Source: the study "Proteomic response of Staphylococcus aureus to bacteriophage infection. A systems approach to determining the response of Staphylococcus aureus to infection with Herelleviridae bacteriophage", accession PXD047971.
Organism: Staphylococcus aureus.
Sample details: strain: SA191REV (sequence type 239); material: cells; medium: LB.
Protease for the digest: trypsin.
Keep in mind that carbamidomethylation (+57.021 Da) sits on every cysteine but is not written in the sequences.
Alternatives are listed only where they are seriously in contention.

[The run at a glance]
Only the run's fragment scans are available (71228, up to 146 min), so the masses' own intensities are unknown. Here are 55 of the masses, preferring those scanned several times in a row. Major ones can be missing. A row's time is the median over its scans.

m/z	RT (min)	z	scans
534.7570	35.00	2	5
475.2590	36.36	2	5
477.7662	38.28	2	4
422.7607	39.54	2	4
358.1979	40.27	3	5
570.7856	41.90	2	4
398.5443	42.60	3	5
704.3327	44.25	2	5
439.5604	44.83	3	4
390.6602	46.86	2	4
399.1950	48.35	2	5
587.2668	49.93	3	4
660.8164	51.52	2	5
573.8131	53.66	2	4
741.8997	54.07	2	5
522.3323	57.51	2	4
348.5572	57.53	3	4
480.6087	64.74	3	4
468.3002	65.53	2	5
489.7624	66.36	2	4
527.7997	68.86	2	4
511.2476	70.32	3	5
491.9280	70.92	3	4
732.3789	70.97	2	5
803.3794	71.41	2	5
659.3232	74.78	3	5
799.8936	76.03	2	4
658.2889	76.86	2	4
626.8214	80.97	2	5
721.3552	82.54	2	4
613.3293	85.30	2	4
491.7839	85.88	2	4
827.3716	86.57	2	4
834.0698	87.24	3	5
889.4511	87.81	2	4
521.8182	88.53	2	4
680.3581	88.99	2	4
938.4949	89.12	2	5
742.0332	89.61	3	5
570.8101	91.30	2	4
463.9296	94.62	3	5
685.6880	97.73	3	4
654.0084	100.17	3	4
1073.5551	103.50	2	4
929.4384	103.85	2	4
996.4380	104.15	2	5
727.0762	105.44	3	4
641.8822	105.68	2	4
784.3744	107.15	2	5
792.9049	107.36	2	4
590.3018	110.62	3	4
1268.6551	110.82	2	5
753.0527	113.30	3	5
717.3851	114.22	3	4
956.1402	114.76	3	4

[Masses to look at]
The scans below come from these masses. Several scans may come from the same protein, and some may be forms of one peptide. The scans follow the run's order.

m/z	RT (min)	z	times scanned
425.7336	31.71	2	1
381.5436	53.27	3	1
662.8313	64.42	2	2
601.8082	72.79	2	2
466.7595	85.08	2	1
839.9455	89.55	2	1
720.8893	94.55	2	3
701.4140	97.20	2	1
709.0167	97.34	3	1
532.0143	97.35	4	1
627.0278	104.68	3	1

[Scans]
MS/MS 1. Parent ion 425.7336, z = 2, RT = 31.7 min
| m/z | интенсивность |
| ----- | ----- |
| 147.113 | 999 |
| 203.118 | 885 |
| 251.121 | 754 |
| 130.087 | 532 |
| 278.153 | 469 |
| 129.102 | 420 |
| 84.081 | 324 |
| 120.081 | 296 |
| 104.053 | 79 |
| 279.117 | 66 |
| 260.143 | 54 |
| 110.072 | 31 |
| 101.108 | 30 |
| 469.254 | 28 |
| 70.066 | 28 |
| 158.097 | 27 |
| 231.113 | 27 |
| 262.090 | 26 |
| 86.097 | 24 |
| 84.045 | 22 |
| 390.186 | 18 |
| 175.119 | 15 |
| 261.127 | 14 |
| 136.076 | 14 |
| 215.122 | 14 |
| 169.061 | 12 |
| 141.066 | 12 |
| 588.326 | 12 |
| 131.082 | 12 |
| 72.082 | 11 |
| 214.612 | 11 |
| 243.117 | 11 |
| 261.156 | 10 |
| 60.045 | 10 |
Assigned peaks: no assignments
Hits: no reliable match

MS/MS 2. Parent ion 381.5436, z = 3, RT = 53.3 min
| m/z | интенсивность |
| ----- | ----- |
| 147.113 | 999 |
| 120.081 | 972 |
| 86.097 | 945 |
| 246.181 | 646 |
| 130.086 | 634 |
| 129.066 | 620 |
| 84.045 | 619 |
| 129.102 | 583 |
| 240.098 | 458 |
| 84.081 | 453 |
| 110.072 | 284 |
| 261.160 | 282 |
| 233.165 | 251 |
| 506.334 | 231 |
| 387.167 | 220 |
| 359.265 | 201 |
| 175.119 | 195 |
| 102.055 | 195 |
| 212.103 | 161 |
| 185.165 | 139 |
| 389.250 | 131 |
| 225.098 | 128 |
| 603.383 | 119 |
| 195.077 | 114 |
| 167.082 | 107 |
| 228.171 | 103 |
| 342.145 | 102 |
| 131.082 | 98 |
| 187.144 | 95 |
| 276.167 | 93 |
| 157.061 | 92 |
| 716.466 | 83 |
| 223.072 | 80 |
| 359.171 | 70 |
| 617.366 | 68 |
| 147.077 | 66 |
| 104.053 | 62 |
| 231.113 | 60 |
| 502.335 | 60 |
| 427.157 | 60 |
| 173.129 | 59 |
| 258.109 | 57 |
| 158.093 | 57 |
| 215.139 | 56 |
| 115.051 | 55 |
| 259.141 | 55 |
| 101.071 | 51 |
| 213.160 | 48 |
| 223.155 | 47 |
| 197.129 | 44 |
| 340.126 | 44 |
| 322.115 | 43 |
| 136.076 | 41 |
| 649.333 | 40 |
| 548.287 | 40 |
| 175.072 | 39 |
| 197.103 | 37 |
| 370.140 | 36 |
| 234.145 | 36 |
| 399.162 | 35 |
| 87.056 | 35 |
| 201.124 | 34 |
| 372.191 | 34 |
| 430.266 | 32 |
Assigned peaks:
* 86.097 = L/I immonium
* 110.072 = H immonium
* 158.093 = y1-NH3
* 175.072 = a2
* 175.119 = y1
* 259.141 = y2-NH3
* 276.167 = y2
* 389.250 = y3
* 399.162 = a4
* 427.157 = b4
* 502.335 = y4
* 603.383 = y5
* 716.466 = y6
Hits:
1. SDSHITILTR | 95%
Source protein: Epimerase family protein SAV0769 (SAV0769, Q99VK8)

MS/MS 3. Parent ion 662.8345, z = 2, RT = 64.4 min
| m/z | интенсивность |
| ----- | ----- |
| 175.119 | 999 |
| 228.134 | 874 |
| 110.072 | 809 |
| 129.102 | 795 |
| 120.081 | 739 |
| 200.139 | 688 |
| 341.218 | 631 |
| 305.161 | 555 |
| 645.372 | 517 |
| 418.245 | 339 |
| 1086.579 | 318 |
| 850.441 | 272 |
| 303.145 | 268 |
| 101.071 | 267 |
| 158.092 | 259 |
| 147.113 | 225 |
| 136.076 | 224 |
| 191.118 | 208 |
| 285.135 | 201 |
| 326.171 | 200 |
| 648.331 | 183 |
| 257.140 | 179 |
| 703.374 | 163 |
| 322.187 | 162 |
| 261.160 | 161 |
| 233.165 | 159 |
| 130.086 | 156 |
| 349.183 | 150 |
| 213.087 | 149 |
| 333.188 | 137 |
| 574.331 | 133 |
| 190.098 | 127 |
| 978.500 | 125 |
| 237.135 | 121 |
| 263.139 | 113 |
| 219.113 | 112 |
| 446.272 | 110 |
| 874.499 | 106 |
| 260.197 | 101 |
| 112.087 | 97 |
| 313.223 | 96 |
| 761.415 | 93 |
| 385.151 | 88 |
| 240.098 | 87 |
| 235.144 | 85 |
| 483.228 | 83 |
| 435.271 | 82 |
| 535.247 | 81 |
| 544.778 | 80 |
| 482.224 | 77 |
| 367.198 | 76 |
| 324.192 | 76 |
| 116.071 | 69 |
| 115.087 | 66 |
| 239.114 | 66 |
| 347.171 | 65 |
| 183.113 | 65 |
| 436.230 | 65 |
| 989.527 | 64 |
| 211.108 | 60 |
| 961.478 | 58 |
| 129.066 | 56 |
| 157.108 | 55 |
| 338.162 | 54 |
Assigned peaks:
* 101.071 = Q immonium
* 112.087 = R-NH3 immonium
* 120.081 = F immonium
* 157.108 = y1-H2O
* 158.092 = y1-NH3
* 175.119 = y1
* 191.118 = a2
* 219.113 = b2
* 333.188 = y3
* 347.171 = b3
* 446.272 = y4
* 544.778 = y9-H2O++
* 574.331 = y5
* 703.374 = y6
* 850.441 = y7
* 961.478 = y8-NH3
* 978.500 = y8
Hits:
1. FAQQFEQLGTR | 99%
Source protein: Epimerase family protein SAV0769 (SAV0769, Q99VK8)

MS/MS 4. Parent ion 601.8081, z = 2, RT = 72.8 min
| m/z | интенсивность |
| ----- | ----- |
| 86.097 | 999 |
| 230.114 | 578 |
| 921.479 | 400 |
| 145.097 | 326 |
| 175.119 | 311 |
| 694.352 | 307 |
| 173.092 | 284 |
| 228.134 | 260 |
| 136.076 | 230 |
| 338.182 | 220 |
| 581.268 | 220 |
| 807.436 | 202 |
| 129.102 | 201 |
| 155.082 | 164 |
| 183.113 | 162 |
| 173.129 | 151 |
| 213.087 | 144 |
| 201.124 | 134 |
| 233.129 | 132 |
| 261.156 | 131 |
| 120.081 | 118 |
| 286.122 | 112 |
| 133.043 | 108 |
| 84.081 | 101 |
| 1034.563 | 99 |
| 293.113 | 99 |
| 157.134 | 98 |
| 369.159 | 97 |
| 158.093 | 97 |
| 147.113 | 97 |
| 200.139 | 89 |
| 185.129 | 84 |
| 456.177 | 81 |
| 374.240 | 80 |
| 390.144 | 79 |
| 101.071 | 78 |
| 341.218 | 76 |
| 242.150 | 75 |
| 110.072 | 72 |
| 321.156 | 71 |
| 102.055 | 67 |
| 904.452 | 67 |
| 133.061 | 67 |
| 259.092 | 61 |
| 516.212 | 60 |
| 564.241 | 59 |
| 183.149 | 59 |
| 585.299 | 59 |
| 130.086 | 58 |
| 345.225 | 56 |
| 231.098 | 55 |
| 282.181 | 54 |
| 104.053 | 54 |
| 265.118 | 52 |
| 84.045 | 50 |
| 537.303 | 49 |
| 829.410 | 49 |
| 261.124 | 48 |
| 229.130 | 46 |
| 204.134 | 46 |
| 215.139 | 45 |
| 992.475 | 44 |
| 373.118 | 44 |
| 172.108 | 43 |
Assigned peaks:
* 84.045 = E-H2O immonium
* 84.081 = K-NH3 immonium
* 86.097 = L/I immonium
* 102.055 = E immonium
* 129.102 = y1-H2O
* 130.086 = y1-NH3
* 136.076 = Y immonium
* 147.113 = y1
* 183.149 = a2
* 204.134 = y2
* 228.134 = int(IGG)
* 261.156 = y3
* 374.240 = y4
* 456.177 = int(YEY)
* 537.303 = y5
* 829.410 = y7
* 992.475 = y8
Hits:
1. LPYEYYIGGK | 99%
Source protein: a variant or close relative of Epimerase family protein SAV0769 (SAV0769, Q99VK8)

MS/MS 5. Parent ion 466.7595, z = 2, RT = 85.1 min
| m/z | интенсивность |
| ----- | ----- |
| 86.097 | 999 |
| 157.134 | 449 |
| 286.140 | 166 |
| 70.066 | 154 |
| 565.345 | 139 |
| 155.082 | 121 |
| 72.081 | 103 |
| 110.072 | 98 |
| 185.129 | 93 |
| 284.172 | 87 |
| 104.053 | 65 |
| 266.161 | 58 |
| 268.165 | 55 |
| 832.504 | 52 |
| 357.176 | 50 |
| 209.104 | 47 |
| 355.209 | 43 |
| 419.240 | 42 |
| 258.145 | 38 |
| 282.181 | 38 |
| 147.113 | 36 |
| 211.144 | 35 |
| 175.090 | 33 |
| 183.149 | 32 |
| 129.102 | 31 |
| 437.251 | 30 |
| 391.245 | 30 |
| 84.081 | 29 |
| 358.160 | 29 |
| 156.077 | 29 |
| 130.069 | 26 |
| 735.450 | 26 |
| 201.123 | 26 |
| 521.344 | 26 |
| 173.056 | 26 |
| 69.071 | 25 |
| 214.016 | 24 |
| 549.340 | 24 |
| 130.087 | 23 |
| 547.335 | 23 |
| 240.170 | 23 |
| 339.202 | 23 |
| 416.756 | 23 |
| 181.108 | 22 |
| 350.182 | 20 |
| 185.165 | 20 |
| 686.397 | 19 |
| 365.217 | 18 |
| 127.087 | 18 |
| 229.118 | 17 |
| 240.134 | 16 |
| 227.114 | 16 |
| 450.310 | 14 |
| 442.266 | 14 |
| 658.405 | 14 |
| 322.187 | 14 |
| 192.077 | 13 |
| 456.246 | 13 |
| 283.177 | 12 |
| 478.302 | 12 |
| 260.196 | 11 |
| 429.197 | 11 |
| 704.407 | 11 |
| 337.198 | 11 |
Assigned peaks:
* 84.081 = K-NH3 immonium
* 86.097 = L/I immonium
* 104.053 = M immonium
* 129.102 = y1-H2O
* 130.087 = y1-NH3
* 147.113 = y1
* 175.090 = a2
* 260.196 = y2
* 358.160 = int(LED)
* 429.197 = int(ALED)
Hits:
1. MALEDLIK | 90%
Source protein: Epimerase family protein SAV0769 (SAV0769, Q99VK8)

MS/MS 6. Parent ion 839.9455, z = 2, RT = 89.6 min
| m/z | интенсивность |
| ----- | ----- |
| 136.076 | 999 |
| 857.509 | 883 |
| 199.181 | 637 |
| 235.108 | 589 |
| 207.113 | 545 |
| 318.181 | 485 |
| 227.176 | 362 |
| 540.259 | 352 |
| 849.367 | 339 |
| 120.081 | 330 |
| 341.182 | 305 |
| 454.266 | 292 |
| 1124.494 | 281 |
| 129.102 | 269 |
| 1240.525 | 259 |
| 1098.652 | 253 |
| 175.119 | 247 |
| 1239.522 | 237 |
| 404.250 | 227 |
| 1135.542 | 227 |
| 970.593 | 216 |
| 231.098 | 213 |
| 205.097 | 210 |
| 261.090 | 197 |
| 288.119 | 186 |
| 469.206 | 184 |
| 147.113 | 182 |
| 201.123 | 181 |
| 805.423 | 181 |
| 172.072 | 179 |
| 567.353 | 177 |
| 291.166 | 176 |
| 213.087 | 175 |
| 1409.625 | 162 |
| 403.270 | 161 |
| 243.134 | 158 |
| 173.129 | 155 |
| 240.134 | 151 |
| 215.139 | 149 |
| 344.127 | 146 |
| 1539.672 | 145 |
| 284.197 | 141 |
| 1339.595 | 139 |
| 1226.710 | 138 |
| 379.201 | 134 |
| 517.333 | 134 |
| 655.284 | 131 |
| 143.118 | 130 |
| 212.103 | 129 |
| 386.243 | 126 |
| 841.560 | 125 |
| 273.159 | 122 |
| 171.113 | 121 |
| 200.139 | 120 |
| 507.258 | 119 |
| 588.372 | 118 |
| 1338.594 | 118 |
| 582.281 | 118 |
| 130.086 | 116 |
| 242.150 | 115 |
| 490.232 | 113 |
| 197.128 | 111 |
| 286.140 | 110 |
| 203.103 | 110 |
Assigned peaks:
* 120.081 = F immonium
* 129.102 = y1-H2O
* 130.086 = y1-NH3
* 147.113 = y1
* 205.097 = b2
* 318.181 = b3
* 379.201 = y3
* 490.232 = y4-NH3
* 507.258 = y4
* 805.423 = y8
* 1135.542 = y11
Hits:
1. FGIILSNEGGALQTMK | 90%
Source protein: a variant or close relative of Epimerase family protein SAV0769 (SAV0769, Q99VK8)

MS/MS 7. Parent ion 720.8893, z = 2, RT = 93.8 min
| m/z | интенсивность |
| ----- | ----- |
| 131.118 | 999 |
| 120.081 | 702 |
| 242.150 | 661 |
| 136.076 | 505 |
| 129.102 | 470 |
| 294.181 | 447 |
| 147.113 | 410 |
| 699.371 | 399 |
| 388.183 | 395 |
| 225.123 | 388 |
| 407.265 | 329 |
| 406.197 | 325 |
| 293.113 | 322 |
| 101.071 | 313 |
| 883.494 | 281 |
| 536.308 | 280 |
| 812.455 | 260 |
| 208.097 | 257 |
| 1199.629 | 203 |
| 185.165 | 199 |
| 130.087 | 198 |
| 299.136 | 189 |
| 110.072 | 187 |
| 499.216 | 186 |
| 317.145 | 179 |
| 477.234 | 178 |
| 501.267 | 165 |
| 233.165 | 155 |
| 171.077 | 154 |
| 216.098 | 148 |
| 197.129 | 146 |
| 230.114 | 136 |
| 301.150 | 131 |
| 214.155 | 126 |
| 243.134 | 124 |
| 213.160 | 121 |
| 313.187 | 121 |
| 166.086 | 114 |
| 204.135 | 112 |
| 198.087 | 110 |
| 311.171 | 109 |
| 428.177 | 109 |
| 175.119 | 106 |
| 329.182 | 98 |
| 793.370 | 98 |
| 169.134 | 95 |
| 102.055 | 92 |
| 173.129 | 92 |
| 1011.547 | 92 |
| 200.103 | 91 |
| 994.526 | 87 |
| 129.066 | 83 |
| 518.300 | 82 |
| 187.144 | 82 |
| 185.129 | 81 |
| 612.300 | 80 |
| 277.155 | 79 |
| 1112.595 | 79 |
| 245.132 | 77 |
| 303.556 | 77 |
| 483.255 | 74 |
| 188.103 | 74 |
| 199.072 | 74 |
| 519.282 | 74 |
Assigned peaks:
* 101.071 = Q immonium
* 102.055 = E immonium
* 120.081 = F immonium
* 129.102 = y1-H2O
* 130.087 = y1-NH3
* 136.076 = Y immonium
* 147.113 = y1
* 185.129 = int(AL)
* 188.103 = int(QS-CO)
* 198.087 = int(QS-H2O)
* 200.103 = int(QA)
* 214.155 = a2
* 216.098 = int(QS)
* 225.123 = b2-NH3
* 230.114 = int(TQ)
* 242.150 = b2
* 243.134 = int(EL)
* 277.155 = y2-NH3
* 293.113 = int(YE)
* 294.181 = y2
* 299.136 = int(QST-H2O)
* 301.150 = int(TQA)
* 311.171 = b3-H2O
* 313.187 = int(QAL)
* 317.145 = int(QST)
* 329.182 = b3
* 388.183 = int(STQA)
* 406.197 = int(LYE)
* 407.265 = y3
* 477.234 = int(ALYE)
* 518.300 = y4-H2O
* 519.282 = y4-NH3
* 536.308 = y4
* 612.300 = b6-NH3
* 699.371 = y5
* 812.455 = y6
* 883.494 = y7
* 994.526 = y8-NH3
* 1011.547 = y8
* 1112.595 = y9
* 1199.629 = y10
Hits:
1. IQSTQALYELFK | 99%
Source protein: Epimerase family protein SAV0769 (SAV0769, Q99VK8)

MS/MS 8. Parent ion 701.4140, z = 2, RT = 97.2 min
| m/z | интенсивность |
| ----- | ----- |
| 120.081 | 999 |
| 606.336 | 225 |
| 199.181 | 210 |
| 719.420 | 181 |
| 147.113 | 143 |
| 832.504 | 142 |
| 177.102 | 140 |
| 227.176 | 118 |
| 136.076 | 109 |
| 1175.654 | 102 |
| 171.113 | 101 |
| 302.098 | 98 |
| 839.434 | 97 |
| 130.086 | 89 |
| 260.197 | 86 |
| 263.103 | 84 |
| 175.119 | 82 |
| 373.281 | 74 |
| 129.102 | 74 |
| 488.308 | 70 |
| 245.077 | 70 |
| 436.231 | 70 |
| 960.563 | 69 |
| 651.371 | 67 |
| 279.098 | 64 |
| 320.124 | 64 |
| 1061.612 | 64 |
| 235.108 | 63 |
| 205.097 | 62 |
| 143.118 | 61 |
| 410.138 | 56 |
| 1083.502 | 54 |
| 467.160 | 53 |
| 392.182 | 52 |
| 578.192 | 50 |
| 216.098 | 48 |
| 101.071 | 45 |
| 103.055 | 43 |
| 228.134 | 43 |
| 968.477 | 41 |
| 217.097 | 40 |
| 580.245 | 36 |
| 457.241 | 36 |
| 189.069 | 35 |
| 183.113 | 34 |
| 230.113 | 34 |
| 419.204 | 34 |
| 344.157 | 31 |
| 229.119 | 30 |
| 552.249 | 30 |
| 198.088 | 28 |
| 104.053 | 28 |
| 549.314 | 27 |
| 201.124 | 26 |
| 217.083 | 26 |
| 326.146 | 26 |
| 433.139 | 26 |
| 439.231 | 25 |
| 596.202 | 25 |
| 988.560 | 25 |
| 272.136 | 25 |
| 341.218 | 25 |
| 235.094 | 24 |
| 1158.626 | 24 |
Assigned peaks:
* 101.071 = Q immonium
* 120.081 = F immonium
* 175.119 = y1
* 198.088 = int(NT-H2O)
* 199.181 = a2
* 216.098 = int(NT)
* 227.176 = b2
* 228.134 = int(LN)
* 230.113 = int(TQ)
* 272.136 = y2-NH3
* 326.146 = int(NTQ-H2O)
* 341.218 = b3
* 344.157 = int(NTQ)
* 419.204 = y3-NH3
* 436.231 = y3
* 457.241 = int(LNTQ)
* 549.314 = y4
* 606.336 = y5
* 719.420 = y6
* 832.504 = y7
* 960.563 = y8
* 1061.612 = y9
* 1158.626 = y10-NH3
* 1175.654 = y10
Hits:
1. ILNTQLIGIFNR | 99%
Source protein: DUF2529 domain-containing protein (QU38_06235, A0AA40JNF2)
Looks chimeric with: LGFDEGMYDLIK (2+), giving y1 147.113, b2 171.113, y2 260.197, y3 373.281, y4 488.308, y5 651.371, y7 839.434, y8 968.477, y9 1083.502

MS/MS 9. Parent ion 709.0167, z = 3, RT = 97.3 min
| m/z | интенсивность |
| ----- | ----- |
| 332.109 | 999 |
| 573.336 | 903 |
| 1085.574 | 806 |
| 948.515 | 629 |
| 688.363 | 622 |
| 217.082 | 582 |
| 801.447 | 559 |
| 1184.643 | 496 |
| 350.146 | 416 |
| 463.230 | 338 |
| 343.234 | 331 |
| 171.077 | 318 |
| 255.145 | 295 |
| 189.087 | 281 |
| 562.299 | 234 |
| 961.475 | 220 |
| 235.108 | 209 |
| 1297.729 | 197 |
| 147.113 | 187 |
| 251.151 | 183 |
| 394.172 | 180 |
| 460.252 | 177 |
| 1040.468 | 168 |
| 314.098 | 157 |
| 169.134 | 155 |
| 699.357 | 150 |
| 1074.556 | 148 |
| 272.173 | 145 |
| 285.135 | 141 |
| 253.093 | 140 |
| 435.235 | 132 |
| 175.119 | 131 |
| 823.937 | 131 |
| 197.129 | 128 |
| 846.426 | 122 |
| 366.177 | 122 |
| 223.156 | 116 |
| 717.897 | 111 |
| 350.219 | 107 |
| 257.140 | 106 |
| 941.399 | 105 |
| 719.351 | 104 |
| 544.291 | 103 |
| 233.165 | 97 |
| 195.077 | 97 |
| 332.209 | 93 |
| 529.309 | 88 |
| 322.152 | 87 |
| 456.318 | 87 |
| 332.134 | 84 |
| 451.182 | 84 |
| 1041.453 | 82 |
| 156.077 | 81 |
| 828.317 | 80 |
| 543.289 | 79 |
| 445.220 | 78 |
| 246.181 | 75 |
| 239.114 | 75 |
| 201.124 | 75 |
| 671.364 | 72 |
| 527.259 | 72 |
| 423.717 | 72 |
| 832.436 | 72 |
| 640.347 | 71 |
Assigned peaks:
* 175.119 = y1
* 189.087 = a2
* 201.124 = int(LS)
* 217.082 = b2
* 223.156 = int(HL-CO)
* 251.151 = int(HL)
* 253.093 = int(DH)
* 255.145 = y2-NH3
* 257.140 = int(HF-CO)
* 272.173 = y2
* 285.135 = int(HF)
* 314.098 = b3-H2O
* 332.109 = b3
* 350.146 = int(PDH)
* 350.219 = int(HLV)
* 366.177 = int(DHL)
* 460.252 = y4
* 463.230 = int(PDHL)
* 543.289 = y9++
* 562.299 = int(PDHLV)
* 573.336 = y5
* 688.363 = y6
* 699.357 = int(PDHLVH)
* 717.897 = y12++
* 719.351 = b12++
* 801.447 = y7
* 823.937 = y14++
* 828.317 = b7
* 941.399 = b8
* 948.515 = y8
* 1040.468 = b9
* 1085.574 = y9
* 1184.643 = y10
* 1297.729 = y11
Hits:
1. TDDFPDHLVHFIDLSTPR | 99%
Source protein: DUF2529 domain-containing protein (QU38_06235, A0AA40JNF2)

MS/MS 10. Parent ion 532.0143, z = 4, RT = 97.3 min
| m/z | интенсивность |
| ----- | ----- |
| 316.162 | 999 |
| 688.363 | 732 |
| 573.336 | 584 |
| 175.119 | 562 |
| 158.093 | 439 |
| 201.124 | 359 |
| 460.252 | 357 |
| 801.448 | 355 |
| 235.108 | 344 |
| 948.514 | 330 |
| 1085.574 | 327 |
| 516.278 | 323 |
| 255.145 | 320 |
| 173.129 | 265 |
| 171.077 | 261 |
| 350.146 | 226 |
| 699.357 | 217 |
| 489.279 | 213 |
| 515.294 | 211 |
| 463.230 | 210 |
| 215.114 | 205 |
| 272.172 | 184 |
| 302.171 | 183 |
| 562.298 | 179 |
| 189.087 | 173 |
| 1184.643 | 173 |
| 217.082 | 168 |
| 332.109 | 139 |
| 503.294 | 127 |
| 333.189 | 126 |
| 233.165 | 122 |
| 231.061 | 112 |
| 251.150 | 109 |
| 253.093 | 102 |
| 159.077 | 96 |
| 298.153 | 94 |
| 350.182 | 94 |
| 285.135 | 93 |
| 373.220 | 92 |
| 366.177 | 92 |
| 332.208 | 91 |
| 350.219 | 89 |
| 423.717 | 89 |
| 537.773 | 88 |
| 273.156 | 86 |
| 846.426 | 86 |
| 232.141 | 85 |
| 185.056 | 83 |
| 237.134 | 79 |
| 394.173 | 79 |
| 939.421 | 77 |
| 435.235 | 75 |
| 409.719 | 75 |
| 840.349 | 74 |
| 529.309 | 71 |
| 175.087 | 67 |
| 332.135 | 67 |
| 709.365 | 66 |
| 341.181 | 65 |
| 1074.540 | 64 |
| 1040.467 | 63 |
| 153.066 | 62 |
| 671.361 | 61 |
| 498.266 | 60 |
Same neutral mass as scan 9, at another charge and at about the same time. The peaks in common include that scan's y2, y4, y5, y6, y7, y8, y9 and y10.
Assigned peaks:
* 158.093 = y1-NH3
* 173.129 = int(LS-CO)
* 175.119 = y1
* 189.087 = a2
* 201.124 = int(LS)
* 217.082 = b2
* 231.061 = int(DD)
* 237.134 = int(VH)
* 251.150 = int(HL)
* 253.093 = int(DH)
* 255.145 = y2-NH3
* 272.172 = y2
* 285.135 = int(HF)
* 302.171 = int(LST)
* 332.109 = b3
* 350.146 = int(PDH)
* 350.219 = int(HLV)
* 366.177 = int(DHL)
* 373.220 = y3
* 460.252 = y4
* 463.230 = int(PDHL)
* 562.298 = int(PDHLV)
* 573.336 = y5
* 688.363 = y6
* 699.357 = int(PDHLVH)
* 801.448 = y7
* 948.514 = y8
* 1040.467 = b9
* 1085.574 = y9
* 1184.643 = y10
Hits:
1. TDDFPDHLVHFIDLSTPR | 99%
Source protein: DUF2529 domain-containing protein (QU38_06235, A0AA40JNF2)

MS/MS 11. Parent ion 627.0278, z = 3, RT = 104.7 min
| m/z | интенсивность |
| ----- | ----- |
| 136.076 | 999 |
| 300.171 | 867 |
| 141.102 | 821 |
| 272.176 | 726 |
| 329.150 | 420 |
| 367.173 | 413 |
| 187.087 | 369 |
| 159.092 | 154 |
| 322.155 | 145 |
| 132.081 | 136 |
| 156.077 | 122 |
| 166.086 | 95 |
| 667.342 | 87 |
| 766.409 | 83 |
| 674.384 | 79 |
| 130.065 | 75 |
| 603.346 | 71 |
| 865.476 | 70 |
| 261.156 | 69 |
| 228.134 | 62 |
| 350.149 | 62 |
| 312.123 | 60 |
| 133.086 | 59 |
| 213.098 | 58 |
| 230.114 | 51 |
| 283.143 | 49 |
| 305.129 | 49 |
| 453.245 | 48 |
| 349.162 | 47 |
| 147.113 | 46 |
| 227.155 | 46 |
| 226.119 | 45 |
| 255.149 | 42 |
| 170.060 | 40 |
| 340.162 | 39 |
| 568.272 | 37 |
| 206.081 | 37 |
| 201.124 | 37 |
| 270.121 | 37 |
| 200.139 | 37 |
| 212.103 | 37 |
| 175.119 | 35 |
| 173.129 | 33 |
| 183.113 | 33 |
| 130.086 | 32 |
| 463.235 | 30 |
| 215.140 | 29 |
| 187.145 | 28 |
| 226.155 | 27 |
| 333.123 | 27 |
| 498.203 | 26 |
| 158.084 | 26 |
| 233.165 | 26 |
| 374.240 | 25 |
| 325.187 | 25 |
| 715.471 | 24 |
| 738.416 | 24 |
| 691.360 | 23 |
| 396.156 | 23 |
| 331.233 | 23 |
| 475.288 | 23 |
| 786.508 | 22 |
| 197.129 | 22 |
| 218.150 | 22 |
Assigned peaks:
* 130.086 = y1-NH3
* 147.113 = y1
* 197.129 = b2
* 261.156 = y2
* 325.187 = b3
* 374.240 = y3
* 475.288 = y4
* 603.346 = y6
* 667.342 = b6
* 674.384 = y7
* 738.416 = a7
* 766.409 = b7
* 865.476 = b8
Hits:
1. VPQNIDVVINLAGATLNK | 90%
Source protein: Epimerase family protein SAV0769 (SAV0769, Q99VK8)

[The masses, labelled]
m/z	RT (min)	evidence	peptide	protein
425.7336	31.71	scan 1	unknown	-
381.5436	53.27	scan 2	SDSHITILTR	SAV0769
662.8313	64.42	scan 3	FAQQFEQLGTR	SAV0769
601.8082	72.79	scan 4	LPYEYYIGGK	a variant or close relative of SAV0769
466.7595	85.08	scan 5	MALEDLIK	SAV0769
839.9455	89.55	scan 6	FGIILSNEGGALQTMK	a variant or close relative of SAV0769
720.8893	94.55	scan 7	IQSTQALYELFK	SAV0769
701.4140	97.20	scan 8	ILNTQLIGIFNR	DUF2529 domain-containing protein (A0AA40JNF2)
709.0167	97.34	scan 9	TDDFPDHLVHFIDLSTPR	DUF2529 domain-containing protein (A0AA40JNF2)
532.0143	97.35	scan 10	TDDFPDHLVHFIDLSTPR	DUF2529 domain-containing protein (A0AA40JNF2)
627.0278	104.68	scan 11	VPQNIDVVINLAGATLNK	SAV0769

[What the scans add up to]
- Scans 2, 3, 4, 5, 6, 7 and 11: 7 peptides of Epimerase family protein SAV0769 (SAV0769, Q99VK8) or of its close relatives.
- Scans 8, 9 and 10: 2 peptides of DUF2529 domain-containing protein (QU38_06235, A0AA40JNF2). These scans cover residues 4-15 and 123-140 of its 179 residues.